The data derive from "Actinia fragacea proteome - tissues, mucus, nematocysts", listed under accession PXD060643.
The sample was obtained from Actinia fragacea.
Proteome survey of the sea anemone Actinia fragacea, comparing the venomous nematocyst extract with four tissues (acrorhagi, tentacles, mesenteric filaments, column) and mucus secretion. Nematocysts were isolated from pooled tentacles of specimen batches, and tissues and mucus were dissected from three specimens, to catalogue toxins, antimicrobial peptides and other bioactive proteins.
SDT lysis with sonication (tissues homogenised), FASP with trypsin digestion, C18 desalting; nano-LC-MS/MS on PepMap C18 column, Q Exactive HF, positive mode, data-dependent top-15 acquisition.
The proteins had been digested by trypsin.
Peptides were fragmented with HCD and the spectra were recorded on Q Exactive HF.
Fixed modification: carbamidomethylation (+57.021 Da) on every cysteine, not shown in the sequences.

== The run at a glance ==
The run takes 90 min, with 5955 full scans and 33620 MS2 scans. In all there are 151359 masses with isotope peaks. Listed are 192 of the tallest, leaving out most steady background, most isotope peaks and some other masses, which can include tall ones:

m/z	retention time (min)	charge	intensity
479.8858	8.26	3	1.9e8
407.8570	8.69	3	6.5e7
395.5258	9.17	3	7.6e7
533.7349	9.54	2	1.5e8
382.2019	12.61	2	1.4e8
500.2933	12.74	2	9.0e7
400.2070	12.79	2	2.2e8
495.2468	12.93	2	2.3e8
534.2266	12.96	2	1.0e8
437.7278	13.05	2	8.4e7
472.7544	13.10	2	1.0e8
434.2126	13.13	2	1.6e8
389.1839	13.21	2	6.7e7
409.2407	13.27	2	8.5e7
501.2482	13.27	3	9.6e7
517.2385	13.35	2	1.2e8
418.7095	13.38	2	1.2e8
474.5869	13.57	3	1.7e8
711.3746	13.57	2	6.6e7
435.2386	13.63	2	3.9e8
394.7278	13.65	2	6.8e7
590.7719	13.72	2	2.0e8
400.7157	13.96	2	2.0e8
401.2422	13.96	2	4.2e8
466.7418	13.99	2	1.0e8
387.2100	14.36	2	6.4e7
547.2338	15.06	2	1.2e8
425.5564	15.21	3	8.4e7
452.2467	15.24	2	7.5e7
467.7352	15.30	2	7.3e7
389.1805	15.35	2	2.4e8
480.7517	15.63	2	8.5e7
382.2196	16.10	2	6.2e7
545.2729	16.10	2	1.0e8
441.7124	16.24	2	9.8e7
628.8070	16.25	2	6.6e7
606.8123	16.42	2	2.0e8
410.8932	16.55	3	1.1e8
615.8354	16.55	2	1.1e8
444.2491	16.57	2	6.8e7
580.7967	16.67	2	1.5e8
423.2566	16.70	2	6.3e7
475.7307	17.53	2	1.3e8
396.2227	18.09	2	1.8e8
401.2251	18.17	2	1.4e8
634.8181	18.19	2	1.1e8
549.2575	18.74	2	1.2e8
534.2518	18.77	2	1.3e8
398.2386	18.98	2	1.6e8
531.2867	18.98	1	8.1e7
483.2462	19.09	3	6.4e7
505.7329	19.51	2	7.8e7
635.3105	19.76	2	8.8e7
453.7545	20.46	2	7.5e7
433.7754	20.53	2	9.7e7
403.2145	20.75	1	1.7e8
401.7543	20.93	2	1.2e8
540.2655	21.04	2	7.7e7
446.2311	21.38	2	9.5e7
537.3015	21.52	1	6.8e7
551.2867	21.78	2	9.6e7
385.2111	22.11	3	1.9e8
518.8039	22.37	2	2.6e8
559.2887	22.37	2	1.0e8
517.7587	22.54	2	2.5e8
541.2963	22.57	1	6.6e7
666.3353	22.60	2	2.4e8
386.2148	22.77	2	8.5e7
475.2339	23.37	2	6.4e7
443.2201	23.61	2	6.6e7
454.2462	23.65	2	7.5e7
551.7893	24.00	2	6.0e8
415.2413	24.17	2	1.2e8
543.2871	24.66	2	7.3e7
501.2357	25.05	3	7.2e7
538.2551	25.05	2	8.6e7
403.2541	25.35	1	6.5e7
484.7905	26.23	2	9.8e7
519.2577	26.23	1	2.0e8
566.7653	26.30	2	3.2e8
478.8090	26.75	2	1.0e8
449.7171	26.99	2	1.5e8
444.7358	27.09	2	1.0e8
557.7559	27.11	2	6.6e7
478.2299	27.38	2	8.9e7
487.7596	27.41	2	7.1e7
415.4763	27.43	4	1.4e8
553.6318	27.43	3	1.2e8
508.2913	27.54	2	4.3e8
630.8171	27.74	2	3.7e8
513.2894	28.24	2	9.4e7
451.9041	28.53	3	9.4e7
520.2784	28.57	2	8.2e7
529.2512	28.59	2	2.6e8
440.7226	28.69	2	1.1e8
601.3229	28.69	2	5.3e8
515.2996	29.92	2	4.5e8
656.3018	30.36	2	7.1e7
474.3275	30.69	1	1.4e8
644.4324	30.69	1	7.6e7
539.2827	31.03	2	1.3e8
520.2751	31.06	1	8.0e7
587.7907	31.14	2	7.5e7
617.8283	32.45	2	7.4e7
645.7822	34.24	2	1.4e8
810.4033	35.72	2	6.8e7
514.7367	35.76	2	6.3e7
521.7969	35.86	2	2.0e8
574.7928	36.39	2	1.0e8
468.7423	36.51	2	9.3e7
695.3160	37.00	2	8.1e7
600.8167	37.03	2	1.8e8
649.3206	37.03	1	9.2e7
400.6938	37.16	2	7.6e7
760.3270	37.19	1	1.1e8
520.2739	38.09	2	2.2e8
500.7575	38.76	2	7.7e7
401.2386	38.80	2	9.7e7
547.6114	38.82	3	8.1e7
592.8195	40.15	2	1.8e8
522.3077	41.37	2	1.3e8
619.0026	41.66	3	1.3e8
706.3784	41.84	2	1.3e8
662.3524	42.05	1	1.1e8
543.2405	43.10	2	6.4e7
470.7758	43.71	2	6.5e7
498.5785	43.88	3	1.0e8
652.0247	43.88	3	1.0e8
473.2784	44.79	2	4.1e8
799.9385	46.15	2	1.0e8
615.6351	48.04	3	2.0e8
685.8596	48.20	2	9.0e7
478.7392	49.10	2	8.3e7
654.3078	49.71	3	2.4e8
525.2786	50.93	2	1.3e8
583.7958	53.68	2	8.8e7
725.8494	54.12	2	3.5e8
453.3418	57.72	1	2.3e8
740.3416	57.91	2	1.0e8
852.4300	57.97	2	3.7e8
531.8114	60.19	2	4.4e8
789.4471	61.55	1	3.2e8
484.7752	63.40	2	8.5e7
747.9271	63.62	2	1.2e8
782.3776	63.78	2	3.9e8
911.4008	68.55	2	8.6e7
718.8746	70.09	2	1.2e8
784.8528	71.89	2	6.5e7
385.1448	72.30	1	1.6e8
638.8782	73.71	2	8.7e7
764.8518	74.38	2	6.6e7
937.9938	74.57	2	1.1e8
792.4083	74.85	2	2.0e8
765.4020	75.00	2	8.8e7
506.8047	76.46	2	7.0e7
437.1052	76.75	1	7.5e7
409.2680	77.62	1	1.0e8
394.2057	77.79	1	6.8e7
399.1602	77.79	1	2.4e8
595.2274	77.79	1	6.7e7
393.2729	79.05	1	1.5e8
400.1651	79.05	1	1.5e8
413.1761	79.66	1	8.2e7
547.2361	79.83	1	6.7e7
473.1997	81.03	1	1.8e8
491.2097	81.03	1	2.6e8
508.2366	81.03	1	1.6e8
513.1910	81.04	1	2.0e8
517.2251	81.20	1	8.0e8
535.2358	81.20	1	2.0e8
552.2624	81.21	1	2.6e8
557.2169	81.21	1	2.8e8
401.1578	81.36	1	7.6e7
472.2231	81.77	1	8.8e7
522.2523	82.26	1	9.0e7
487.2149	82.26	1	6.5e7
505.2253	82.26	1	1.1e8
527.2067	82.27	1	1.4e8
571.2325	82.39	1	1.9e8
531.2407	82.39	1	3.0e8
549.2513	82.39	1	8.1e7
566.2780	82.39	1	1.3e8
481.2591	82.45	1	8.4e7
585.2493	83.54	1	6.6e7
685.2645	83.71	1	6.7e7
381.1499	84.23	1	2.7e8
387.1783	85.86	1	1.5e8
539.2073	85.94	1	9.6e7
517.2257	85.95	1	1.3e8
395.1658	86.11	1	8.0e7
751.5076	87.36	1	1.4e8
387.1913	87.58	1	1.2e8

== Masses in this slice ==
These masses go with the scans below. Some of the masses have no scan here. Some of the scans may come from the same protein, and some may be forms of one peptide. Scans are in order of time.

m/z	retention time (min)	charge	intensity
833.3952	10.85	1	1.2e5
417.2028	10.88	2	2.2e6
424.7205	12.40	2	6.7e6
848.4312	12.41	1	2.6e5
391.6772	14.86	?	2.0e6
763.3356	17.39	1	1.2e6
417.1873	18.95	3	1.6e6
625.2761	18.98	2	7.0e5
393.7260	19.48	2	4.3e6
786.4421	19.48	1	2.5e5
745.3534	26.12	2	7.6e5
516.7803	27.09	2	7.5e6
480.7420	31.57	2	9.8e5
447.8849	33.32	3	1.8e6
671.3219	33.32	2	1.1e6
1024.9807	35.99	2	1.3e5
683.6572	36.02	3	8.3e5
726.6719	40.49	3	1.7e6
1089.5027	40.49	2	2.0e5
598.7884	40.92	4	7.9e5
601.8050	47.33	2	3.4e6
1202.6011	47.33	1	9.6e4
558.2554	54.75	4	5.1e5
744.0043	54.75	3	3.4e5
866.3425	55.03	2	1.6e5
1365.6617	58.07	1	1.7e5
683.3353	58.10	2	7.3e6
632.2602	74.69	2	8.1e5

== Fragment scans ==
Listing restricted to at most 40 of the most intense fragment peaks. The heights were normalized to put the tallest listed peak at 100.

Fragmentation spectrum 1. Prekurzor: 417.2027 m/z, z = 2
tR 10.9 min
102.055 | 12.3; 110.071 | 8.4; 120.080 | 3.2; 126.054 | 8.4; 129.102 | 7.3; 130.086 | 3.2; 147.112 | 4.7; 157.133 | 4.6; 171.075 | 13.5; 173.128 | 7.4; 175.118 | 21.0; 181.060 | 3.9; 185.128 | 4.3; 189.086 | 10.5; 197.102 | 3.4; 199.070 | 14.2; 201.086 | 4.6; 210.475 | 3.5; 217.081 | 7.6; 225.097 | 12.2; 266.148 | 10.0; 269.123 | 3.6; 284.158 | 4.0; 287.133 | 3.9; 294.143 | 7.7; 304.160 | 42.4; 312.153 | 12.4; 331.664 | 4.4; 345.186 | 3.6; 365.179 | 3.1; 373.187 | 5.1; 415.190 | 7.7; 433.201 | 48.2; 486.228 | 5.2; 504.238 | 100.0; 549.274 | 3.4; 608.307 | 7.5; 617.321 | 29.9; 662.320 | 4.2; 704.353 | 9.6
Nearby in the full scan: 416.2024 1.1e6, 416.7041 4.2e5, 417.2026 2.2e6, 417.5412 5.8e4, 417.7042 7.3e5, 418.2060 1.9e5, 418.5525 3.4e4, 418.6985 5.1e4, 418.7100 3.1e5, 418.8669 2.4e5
Ions assigned:
102.055	a1
157.133	int(LA-CO)
175.118	y1
185.128	int(LA)
189.086	a2
199.070	b2-H2O
201.086	int(AE)
217.081	b2
287.133	y2-NH3
304.160	y2
312.153	b3-H2O
415.190	y3-H2O
433.201	y3
486.228	y4-H2O
504.238	y4
617.321	y5
704.353	y6
Rank 1: ESLAEER
Certainty: near certain

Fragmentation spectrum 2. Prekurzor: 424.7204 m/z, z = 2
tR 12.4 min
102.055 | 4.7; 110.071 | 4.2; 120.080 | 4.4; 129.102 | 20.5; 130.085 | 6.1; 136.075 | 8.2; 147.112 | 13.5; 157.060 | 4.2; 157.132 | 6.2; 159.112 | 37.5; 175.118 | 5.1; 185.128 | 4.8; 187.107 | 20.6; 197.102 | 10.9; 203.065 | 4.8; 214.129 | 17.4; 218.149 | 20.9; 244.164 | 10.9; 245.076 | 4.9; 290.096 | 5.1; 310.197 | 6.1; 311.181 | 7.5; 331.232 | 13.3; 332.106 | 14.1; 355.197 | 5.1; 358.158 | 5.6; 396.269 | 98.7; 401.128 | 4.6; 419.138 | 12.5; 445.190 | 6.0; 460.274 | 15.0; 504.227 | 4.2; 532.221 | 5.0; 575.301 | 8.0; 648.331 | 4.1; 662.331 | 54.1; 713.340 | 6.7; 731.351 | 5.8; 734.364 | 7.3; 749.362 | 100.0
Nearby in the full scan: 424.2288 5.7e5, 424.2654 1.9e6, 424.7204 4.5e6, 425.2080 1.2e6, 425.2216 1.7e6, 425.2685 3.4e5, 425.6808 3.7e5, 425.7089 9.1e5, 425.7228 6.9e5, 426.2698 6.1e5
Ions assigned:
102.055	E immonium
129.102	y1-H2O
130.085	y1-NH3
147.112	y1
157.132	int(LA-CO)
159.112	a2
185.128	int(LA)
187.107	b2
203.065	int(SD)
218.149	y2
245.076	int(DE)
290.096	int(SSD)
331.232	y3
332.106	int(SDE)
358.158	int(DEL)
419.138	int(SSDE)
445.190	int(SDEL)
460.274	y4
575.301	y5
662.331	y6
731.351	y7-H2O
749.362	y7
Rank 1: VSSDELAK
Certainty: near certain

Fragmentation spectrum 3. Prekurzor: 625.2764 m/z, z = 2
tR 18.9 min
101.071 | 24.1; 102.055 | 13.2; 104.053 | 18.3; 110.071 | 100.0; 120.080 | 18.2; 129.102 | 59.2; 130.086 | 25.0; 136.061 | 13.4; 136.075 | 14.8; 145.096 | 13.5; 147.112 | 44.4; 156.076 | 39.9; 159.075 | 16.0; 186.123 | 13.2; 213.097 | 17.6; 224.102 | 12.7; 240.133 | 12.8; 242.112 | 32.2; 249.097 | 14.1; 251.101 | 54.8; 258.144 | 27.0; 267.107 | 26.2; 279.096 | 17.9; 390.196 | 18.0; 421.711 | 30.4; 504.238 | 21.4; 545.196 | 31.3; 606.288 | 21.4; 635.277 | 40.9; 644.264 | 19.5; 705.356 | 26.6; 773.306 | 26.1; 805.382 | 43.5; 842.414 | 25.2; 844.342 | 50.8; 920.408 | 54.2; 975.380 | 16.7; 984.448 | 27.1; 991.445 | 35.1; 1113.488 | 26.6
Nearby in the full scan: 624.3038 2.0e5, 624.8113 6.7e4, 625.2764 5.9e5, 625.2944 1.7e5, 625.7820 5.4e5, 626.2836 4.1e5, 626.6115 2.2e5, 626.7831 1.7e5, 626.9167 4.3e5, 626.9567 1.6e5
Ions assigned:
101.071	Q immonium
102.055	E immonium
104.053	M immonium
110.071	H immonium
129.102	y1-H2O
130.086	y1-NH3
136.075	Y immonium
147.112	y1
249.097	int(EH-H2O)
251.101	a2
258.144	y2-NH3
267.107	int(EH)
279.096	b2
421.711	y7 2+
545.196	b4
606.288	y5
644.264	b5
705.356	y6
773.306	b6
842.414	y7
844.342	b7
975.380	b8
Rank 1: DYEHVEAMQK
Certainty: near certain

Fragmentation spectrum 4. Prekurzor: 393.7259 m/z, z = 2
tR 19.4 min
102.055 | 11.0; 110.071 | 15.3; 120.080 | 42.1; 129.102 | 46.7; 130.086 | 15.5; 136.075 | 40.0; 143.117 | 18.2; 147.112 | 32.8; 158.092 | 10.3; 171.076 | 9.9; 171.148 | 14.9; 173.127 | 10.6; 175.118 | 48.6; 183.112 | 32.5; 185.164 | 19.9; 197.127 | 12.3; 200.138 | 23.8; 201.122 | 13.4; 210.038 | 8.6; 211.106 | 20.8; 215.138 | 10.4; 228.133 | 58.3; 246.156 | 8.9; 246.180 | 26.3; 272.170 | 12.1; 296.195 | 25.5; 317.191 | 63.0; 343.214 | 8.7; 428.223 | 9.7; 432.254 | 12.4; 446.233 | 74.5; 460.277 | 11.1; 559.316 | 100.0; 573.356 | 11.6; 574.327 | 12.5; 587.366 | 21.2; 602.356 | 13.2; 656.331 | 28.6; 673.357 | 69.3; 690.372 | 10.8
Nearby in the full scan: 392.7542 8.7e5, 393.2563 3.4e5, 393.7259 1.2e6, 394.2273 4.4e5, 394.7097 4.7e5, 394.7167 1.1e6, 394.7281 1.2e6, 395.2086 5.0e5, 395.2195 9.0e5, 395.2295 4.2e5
Ions assigned:
102.055	E immonium
158.092	y1-NH3
175.118	y1
200.138	a2
211.106	b2-NH3
228.133	b2
246.156	y2
317.191	y3
428.223	y4-H2O
446.233	y4
559.316	y5
656.331	y6-NH3
673.357	y6
Rank 1: LNIEAAR
Certainty: near certain

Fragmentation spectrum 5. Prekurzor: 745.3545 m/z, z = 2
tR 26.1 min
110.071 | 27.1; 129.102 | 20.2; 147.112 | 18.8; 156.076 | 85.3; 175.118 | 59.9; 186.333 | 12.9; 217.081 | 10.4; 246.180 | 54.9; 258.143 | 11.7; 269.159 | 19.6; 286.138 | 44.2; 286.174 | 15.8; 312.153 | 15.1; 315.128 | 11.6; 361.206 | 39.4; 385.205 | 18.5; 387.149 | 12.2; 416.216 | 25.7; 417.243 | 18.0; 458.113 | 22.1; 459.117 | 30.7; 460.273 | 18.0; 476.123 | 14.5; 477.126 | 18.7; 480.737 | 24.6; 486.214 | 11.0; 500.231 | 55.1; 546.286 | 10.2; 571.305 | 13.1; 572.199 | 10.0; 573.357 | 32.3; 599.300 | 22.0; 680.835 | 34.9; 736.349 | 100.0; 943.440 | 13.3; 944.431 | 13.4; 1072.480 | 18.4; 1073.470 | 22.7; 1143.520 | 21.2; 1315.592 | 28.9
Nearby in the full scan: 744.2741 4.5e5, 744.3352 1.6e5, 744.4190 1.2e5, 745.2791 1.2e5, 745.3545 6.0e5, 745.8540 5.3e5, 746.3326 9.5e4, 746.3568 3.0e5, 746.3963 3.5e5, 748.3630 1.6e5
Ions assigned:
175.118	y1
217.081	b2
312.153	b3-H2O
416.216	y6 2+
417.243	y3
480.737	y7 2+
546.286	y4
680.835	y11 2+
736.349	p-H2O 2+
943.440	y7-NH3
944.431	b8
1072.480	y8-NH3
1073.470	b9
1143.520	y9-NH3
1315.592	b11
Rank 1: ESLAEEREELER
Certainty: near certain

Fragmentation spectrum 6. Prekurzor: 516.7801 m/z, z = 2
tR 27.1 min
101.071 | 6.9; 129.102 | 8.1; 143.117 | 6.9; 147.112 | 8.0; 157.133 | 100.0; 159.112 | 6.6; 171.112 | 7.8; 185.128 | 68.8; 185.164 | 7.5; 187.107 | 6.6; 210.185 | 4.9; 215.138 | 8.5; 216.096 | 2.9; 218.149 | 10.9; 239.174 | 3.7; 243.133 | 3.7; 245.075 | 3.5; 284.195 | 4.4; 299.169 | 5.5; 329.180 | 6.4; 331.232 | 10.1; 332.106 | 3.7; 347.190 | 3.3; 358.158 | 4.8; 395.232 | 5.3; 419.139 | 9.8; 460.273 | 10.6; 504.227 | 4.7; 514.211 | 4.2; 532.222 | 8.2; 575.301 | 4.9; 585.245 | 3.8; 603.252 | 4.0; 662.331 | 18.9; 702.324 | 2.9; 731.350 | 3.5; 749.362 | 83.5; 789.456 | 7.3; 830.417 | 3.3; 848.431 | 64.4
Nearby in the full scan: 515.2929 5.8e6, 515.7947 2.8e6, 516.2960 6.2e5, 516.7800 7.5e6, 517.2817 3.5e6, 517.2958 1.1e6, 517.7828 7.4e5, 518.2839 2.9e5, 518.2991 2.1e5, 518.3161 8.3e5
Relative to scan 2, the neutral mass is about 184.12 Da heavier. The peaks in common include that scan's y1, y2, y3, y4, y5, y6 and y7.
Ions assigned:
129.102	y1-H2O
147.112	y1
157.133	a2
159.112	int(VS-CO)
185.128	b2
187.107	int(VS)
215.138	int(EL-CO)
218.149	y2
243.133	int(EL)
245.075	int(DE)
284.195	b3
331.232	y3
332.106	int(SDE)
358.158	int(DEL)
419.139	int(SSDE)
460.273	y4
575.301	y5
662.331	y6
702.324	b7
731.350	y7-H2O
749.362	y7
830.417	y8-H2O
848.431	y8
Rank 1: ALVSSDELAK
Certainty: near certain

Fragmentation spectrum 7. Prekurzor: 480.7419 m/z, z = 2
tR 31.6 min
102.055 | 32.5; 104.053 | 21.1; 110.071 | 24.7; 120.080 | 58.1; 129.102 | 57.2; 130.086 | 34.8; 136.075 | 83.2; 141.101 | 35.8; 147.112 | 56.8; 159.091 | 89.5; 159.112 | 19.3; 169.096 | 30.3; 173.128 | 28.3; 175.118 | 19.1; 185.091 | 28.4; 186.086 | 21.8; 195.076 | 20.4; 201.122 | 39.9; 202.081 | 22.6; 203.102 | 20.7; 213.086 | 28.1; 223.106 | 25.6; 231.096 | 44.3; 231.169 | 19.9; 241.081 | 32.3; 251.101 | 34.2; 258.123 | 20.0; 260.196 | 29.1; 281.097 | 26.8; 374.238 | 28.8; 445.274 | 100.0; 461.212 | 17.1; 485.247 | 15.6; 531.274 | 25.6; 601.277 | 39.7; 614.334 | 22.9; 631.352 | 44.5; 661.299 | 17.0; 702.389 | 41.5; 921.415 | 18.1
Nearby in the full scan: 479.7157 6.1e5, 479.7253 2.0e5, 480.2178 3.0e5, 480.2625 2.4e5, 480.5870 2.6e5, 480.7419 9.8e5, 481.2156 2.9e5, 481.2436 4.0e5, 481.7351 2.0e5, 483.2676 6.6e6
Ions assigned:
102.055	a1
129.102	y1-H2O
130.086	y1-NH3
147.112	y1
159.091	W immonium
186.086	int(AN)
231.096	a2
241.081	b2-H2O
258.123	int(AW)
260.196	y2
374.238	y3
445.274	y4
485.247	int(WANL)
631.352	y5
702.389	y6
Rank 1: EEAWANLK
Certainty: near certain

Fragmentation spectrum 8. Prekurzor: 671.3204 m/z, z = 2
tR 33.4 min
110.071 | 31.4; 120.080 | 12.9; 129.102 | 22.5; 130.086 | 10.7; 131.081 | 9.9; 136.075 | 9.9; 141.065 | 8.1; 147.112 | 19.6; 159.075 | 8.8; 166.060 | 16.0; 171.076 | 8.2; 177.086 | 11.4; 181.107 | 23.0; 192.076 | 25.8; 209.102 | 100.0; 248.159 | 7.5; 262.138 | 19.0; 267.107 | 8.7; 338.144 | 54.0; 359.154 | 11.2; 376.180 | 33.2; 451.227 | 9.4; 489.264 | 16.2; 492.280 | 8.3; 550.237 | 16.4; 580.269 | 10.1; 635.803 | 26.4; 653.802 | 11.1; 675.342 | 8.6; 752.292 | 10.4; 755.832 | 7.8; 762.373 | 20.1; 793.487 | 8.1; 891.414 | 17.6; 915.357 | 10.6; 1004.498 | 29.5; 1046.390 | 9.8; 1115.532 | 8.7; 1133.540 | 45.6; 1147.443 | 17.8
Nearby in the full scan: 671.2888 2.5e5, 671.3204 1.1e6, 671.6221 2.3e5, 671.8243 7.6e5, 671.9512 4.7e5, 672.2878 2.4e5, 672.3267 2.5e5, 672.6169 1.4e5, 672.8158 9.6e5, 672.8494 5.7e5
Ions assigned:
110.071	H immonium
129.102	y1-H2O
130.086	y1-NH3
147.112	y1
181.107	a2
209.102	b2
262.138	y2
267.107	int(HE)
338.144	b3
359.154	y3-NH3
376.180	y3
451.227	b4
489.264	y4
580.269	b5
635.803	y10 2+
675.342	y5
762.373	y6
891.414	y7
1004.498	y8
1115.532	y9-H2O
1133.540	y9
Rank 1: AHELESWINDK
Certainty: near certain

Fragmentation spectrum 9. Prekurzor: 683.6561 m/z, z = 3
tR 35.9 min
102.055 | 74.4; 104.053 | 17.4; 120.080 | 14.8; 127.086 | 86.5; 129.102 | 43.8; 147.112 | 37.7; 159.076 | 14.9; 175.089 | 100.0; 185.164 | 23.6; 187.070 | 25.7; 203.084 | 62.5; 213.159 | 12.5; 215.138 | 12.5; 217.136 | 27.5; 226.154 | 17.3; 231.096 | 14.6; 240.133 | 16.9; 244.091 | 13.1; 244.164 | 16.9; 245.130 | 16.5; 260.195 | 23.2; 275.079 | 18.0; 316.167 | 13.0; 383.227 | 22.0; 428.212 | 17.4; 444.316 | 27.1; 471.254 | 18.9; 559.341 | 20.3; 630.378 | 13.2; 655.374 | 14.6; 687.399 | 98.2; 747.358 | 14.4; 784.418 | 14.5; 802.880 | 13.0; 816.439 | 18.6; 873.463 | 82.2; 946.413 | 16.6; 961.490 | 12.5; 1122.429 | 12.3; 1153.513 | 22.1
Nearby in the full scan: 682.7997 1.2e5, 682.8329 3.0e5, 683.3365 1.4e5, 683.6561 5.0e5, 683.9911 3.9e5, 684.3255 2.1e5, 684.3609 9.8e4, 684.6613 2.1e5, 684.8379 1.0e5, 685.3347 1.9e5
Ions assigned:
102.055	E immonium
104.053	M immonium
129.102	y1-H2O
147.112	y1
159.076	int(EG-CO)
175.089	a2
187.070	int(EG)
203.084	b2
217.136	int(MI-CO)
231.096	int(TE)
244.091	int(GEG)
245.130	int(MI)
260.195	y2
316.167	b3
444.316	y4
559.341	y5
630.378	y6
687.399	y7
802.880	y15 2+
816.439	y8
873.463	y9
946.413	b8
Rank 1: AMIEKEEDTEGEGADALIK
Certainty: near certain

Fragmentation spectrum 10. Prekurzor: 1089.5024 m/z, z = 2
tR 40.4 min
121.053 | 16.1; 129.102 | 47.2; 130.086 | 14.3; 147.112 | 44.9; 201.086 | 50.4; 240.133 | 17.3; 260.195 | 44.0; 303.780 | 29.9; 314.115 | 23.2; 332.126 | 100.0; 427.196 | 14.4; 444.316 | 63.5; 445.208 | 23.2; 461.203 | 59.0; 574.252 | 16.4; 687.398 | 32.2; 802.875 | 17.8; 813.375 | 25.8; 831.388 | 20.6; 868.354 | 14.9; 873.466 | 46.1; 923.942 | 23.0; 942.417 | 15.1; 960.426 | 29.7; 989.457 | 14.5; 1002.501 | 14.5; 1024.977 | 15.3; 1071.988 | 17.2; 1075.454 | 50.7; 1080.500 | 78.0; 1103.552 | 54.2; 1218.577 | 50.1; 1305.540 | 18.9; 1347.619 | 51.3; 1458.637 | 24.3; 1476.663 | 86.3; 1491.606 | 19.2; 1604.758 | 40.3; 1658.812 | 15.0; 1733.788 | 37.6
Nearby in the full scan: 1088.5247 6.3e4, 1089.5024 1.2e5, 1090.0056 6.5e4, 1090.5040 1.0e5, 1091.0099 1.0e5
Compared with scan 9, this peptide measures about 129.04 Da heavier. Recurring here: scan 9's y1, y2, y4, y7, y9 and y15 2+. Shifted by that mass: scan 9's b2 to 332.126 (b3 here), b3 to 445.208 (b4 here), b8 to 1075.454 (b9 here).
Ions assigned:
129.102	y1-H2O
130.086	y1-NH3
147.112	y1
201.086	b2
260.195	y2
314.115	b3-H2O
332.126	b3
427.196	b4-H2O
444.316	y4
445.208	b4
574.252	b5
687.398	y7
802.875	y15 2+
813.375	b7-H2O
831.388	b7
873.466	y9
923.942	y17 2+
942.417	b8-H2O
960.426	b8
989.457	y18 2+
1002.501	y10
1024.977	y19 2+
1075.454	b9
1080.500	p-H2O 2+
1103.552	y11
1218.577	y12
1305.540	b11
1347.619	y13
1458.637	y14-H2O
1476.663	y14
1491.606	b13
1604.758	y15
1733.788	y16
Rank 1: EAMIEKEEDTEGEGADALIK
Certainty: near certain

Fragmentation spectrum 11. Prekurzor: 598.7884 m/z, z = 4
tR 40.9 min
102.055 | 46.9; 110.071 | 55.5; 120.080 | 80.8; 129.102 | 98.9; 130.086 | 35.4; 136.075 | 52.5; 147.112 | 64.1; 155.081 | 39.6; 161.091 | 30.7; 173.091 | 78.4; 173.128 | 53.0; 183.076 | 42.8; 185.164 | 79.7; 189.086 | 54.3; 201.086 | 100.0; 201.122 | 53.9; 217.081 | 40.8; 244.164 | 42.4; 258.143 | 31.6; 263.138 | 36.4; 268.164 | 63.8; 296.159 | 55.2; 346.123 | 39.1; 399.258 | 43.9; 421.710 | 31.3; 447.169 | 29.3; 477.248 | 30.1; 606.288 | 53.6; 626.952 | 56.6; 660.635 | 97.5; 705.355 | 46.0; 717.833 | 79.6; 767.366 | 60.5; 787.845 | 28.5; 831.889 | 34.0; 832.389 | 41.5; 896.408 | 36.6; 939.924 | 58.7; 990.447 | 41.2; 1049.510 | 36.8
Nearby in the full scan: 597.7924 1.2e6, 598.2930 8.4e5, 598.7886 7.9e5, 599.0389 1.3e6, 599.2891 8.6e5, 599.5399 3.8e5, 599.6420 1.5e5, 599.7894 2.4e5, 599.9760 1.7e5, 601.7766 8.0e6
Against scan 3, the neutral mass is about 1142.59 Da heavier. Recurring here: that scan's y1, y5, y6 and y7 2+.
Ions assigned:
102.055	a1
110.071	H immonium
129.102	y1-H2O
130.086	y1-NH3
136.075	Y immonium
147.112	y1
161.091	int(TS-CO)
173.091	a2
173.128	int(VT-CO)
183.076	b2-H2O
189.086	int(TS)
201.086	b2
201.122	int(VT)
217.081	int(SE)
258.143	y2-NH3
296.159	b3-H2O
346.123	int(SEE)
421.710	y7 2+
447.169	int(TSEE)
477.248	y4
606.288	y5
626.952	y16 3+
660.635	y17 3+
705.355	y6
717.833	y12 2+
767.366	y13 2+
831.889	y14 2+
832.389	y14 2+ iso1
896.408	y15 2+
939.924	y16 2+
990.447	y17 2+
Rank 1: EAIVTSEEVGKDYEHVEAMQK
Certainty: near certain

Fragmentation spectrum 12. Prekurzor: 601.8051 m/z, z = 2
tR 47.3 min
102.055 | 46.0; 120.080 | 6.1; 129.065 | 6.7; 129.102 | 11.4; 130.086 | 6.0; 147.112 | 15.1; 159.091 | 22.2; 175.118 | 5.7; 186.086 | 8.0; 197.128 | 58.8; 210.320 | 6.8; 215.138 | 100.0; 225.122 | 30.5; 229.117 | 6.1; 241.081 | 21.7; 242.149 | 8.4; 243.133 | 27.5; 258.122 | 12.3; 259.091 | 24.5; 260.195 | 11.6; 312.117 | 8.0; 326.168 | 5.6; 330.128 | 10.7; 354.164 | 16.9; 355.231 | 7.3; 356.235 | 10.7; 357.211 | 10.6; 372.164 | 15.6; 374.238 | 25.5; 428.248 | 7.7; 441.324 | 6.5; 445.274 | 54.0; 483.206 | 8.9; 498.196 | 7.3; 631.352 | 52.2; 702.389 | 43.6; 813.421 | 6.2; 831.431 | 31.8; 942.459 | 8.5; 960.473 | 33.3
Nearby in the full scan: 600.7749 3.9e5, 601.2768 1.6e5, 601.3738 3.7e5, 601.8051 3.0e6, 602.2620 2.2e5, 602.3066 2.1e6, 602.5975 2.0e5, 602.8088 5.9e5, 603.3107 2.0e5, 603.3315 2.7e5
Compared with scan 7, the neutral mass is about 242.13 Da heavier. Recurring here: that scan's y1, y2, y3, y4, y5 and y6.
Ions assigned:
102.055	a1
129.102	y1-H2O
130.086	y1-NH3
147.112	y1
159.091	W immonium
186.086	int(AN)
215.138	a2
225.122	b2-H2O
241.081	int(EE-H2O)
243.133	b2
258.122	int(AW)
259.091	int(EE)
260.195	y2
312.117	int(EEA-H2O)
330.128	int(EEA)
354.164	b3-H2O
357.211	y3-NH3
372.164	int(WAN)
374.238	y3
428.248	y4-NH3
445.274	y4
483.206	b4-H2O
631.352	y5
702.389	y6
813.421	y7-H2O
831.431	y7
942.459	y8-H2O
960.473	y8
Rank 1: ELEEAWANLK
Certainty: near certain

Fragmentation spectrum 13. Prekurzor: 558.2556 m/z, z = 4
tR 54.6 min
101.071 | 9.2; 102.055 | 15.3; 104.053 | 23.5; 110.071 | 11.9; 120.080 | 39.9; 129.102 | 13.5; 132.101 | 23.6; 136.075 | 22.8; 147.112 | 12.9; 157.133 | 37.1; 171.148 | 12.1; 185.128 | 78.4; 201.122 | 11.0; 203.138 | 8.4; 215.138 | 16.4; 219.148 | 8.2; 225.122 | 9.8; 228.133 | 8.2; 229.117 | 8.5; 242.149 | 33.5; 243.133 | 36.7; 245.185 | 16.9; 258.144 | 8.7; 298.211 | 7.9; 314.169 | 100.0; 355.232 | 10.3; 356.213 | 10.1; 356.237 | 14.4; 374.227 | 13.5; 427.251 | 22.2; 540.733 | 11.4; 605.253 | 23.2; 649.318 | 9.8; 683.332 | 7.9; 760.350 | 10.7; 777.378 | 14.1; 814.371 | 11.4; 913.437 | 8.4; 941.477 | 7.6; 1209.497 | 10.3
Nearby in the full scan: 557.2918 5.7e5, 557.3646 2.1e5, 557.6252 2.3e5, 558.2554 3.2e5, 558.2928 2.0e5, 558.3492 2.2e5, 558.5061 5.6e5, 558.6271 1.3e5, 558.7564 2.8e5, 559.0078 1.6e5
Ions assigned:
101.071	Q immonium
102.055	E immonium
104.053	M immonium
110.071	H immonium
129.102	y1-H2O
136.075	Y immonium
147.112	y1
258.144	b2
540.733	b8 2+
605.253	b9 2+
649.318	y5
760.350	y6-NH3
777.378	y6
1209.497	b9
Rank 1: KEEHYTEYEMIQEMIEK
Certainty: very likely

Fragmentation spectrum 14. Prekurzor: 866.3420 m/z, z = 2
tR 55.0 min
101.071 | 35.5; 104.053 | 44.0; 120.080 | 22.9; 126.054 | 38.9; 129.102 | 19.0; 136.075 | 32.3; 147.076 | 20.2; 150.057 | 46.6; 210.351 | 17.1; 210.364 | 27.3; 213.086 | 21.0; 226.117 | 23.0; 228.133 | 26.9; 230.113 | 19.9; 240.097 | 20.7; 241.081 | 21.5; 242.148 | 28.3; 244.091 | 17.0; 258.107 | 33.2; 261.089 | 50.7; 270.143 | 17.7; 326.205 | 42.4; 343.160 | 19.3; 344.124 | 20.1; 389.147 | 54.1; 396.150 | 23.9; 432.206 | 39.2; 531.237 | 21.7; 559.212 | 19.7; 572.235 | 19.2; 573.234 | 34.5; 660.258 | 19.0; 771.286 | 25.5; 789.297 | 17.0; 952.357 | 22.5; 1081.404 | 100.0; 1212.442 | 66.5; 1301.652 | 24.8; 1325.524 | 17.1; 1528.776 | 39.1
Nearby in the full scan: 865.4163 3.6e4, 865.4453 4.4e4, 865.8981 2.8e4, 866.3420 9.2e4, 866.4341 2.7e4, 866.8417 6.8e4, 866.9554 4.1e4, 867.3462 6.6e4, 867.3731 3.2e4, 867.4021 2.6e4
Ions assigned:
101.071	Q immonium
104.053	M immonium
136.075	Y immonium
150.057	y1
230.113	int(QE-CO)
240.097	int(QE-H2O)
241.081	b2-H2O
242.148	int(IQ)
258.107	int(QE)
261.089	y2-H2O
389.147	y3-H2O
396.150	b3
559.212	b4
660.258	b5
771.286	b6-H2O
789.297	b6
952.357	b7
1081.404	b8
1212.442	b9
1325.524	b10
Rank 1: EEHYTEYEMIQEM
Certainty: near certain

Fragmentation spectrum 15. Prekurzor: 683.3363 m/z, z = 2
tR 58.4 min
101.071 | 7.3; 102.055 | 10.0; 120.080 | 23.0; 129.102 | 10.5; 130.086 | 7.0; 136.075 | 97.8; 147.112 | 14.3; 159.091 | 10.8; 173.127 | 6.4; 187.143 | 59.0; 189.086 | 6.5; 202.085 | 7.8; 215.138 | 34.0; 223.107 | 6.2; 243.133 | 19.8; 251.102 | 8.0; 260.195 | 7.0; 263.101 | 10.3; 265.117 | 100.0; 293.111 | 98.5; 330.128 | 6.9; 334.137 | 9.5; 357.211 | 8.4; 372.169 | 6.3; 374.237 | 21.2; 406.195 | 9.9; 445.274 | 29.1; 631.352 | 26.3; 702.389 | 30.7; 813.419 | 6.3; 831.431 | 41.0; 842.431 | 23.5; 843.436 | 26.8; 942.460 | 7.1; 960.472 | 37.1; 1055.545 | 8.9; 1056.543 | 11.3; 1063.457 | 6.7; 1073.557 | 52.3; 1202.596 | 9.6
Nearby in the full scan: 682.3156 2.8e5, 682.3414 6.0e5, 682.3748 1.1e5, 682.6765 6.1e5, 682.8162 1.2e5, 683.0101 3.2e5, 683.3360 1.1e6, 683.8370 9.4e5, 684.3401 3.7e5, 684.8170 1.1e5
Relative to scan 12, the neutral mass is about 163.06 Da heavier. Shared peaks include scan 12's y1, y2, y3, y4, y5, y6, y7 and y8. Shifted by that mass: scan 12's b2 to 406.195 (b3 here).
Ions assigned:
102.055	E immonium
129.102	y1-H2O
130.086	y1-NH3
136.075	Y immonium
147.112	y1
159.091	W immonium
215.138	int(EL-CO)
243.133	int(EL)
260.195	y2
265.117	a2
293.111	b2
330.128	int(EEA)
357.211	y3-NH3
374.237	y3
406.195	b3
445.274	y4
631.352	y5
702.389	y6
813.419	y7-H2O
831.431	y7
942.460	y8-H2O
960.472	y8
1055.545	y9-H2O
1056.543	y9-H2O iso1
1073.557	y9
1202.596	y10
Rank 1: YELEEAWANLK
Certainty: near certain

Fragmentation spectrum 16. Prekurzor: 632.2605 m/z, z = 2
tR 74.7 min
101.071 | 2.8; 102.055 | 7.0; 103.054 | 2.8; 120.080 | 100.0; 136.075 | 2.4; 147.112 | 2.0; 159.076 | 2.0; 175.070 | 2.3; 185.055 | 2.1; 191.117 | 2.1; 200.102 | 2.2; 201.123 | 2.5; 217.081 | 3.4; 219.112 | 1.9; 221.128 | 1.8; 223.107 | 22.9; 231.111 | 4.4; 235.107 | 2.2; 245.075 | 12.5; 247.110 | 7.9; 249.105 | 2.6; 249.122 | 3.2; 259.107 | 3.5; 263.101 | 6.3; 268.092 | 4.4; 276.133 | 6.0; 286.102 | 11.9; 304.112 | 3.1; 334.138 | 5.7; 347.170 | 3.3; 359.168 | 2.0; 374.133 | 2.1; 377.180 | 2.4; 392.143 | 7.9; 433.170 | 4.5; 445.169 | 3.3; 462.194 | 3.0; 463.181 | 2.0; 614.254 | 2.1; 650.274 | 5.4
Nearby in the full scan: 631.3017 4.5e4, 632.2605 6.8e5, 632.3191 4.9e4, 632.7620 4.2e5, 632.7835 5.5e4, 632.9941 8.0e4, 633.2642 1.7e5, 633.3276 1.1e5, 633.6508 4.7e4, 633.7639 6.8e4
Ions assigned:
101.071	Q immonium
102.055	E immonium
120.080	F immonium
175.070	a2
185.055	b2-H2O
191.117	int(AF-CO)
200.102	int(QA)
217.081	int(DE-CO)
219.112	int(AF)
221.128	int(TF-CO)
223.107	y2
231.111	int(TF-H2O)
235.107	int(FD-CO)
245.075	int(DE)
249.122	int(TF)
263.101	int(FD)
276.133	int(FQ)
286.102	b3-H2O
304.112	b3
334.138	y3-H2O
347.170	int(FQA)
374.133	int(FDE-H2O)
377.180	int(TFQ)
392.143	int(FDE)
433.170	b4-H2O
463.181	int(AFDE)
614.254	y5
650.274	b6
Rank 1: DSTFQAFDEFG
Certainty: toss-up

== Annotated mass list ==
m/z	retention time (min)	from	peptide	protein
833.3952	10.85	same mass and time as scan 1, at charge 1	ESLAEER	Spectrin alpha chain, non-erythrocytic 1-like (A0A6P8J9G7)
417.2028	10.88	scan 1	ESLAEER	Spectrin alpha chain, non-erythrocytic 1-like (A0A6P8J9G7)
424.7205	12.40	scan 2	VSSDELAK	Spectrin alpha chain, non-erythrocytic 1-like (A0A6P8J9G7)
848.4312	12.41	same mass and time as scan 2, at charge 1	VSSDELAK	Spectrin alpha chain, non-erythrocytic 1-like (A0A6P8J9G7)
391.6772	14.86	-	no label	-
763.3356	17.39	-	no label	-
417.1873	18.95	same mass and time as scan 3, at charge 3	DYEHVEAMQK	Spectrin alpha chain, non-erythrocytic 1-like (A0A6P8J9G7)
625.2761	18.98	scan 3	DYEHVEAMQK	Spectrin alpha chain, non-erythrocytic 1-like (A0A6P8J9G7)
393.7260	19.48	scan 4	LNIEAAR	Spectrin alpha chain, non-erythrocytic 1-like (A0A6P8J9G7)
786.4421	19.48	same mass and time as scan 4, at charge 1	LNIEAAR	Spectrin alpha chain, non-erythrocytic 1-like (A0A6P8J9G7)
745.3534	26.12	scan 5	ESLAEEREELER	Spectrin alpha chain, non-erythrocytic 1-like (A0A6P8J9G7)
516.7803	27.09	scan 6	ALVSSDELAK	Spectrin alpha chain, non-erythrocytic 1-like (A0A6P8J9G7)
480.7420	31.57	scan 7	EEAWANLK	Spectrin alpha chain, non-erythrocytic 1-like (A0A6P8J9G7)
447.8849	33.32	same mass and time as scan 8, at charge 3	AHELESWINDK	Spectrin alpha chain, non-erythrocytic 1-like (A0A6P8J9G7)
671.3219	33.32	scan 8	AHELESWINDK	Spectrin alpha chain, non-erythrocytic 1-like (A0A6P8J9G7)
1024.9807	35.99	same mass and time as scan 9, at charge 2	AMIEKEEDTEGEGADALIK	Spectrin alpha chain, non-erythrocytic 1-like (A0A6P8J9G7)
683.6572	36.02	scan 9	AMIEKEEDTEGEGADALIK	Spectrin alpha chain, non-erythrocytic 1-like (A0A6P8J9G7)
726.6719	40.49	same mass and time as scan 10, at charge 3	EAMIEKEEDTEGEGADALIK	Spectrin alpha chain, non-erythrocytic 1-like (A0A6P8J9G7)
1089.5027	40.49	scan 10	EAMIEKEEDTEGEGADALIK	Spectrin alpha chain, non-erythrocytic 1-like (A0A6P8J9G7)
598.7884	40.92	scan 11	EAIVTSEEVGKDYEHVEAMQK	Spectrin alpha chain, non-erythrocytic 1-like (A0A6P8J9G7)
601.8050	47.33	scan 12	ELEEAWANLK	Spectrin alpha chain, non-erythrocytic 1-like (A0A6P8J9G7)
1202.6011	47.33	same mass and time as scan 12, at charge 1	ELEEAWANLK	Spectrin alpha chain, non-erythrocytic 1-like (A0A6P8J9G7)
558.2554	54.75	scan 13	KEEHYTEYEMIQEMIEK	Spectrin alpha chain, non-erythrocytic 1-like (A0A6P8J9G7)
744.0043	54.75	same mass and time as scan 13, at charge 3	KEEHYTEYEMIQEMIEK	Spectrin alpha chain, non-erythrocytic 1-like (A0A6P8J9G7)
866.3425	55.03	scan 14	EEHYTEYEMIQEM	Spectrin alpha chain, non-erythrocytic 1-like (A0A6P8J9G7)
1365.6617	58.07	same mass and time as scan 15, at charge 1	YELEEAWANLK	Spectrin alpha chain, non-erythrocytic 1-like (A0A6P8J9G7)
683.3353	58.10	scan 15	YELEEAWANLK	Spectrin alpha chain, non-erythrocytic 1-like (A0A6P8J9G7)
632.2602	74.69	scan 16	DSTFQAFDEFG (only a guess)	Spectrin alpha chain, non-erythrocytic 1-like (A0A6P8J9G7), if the peptide is right

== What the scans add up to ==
- Scans 1, 2, 3, 4, 5, 6, 7, 8, 9, 10, 11, 12, 13, 14 and 15: 15 peptides of Spectrin alpha chain, non-erythrocytic 1-like (LOC116308157, A0A6P8J9G7, Actinia tenebrosa). These scans cover residues 1083-1114, 1141-1157, 1239-1245, 1262-1272, 1307-1316, 1368-1379 and 1412-1431 of its 2414 residues. Scan 16 may belong here too.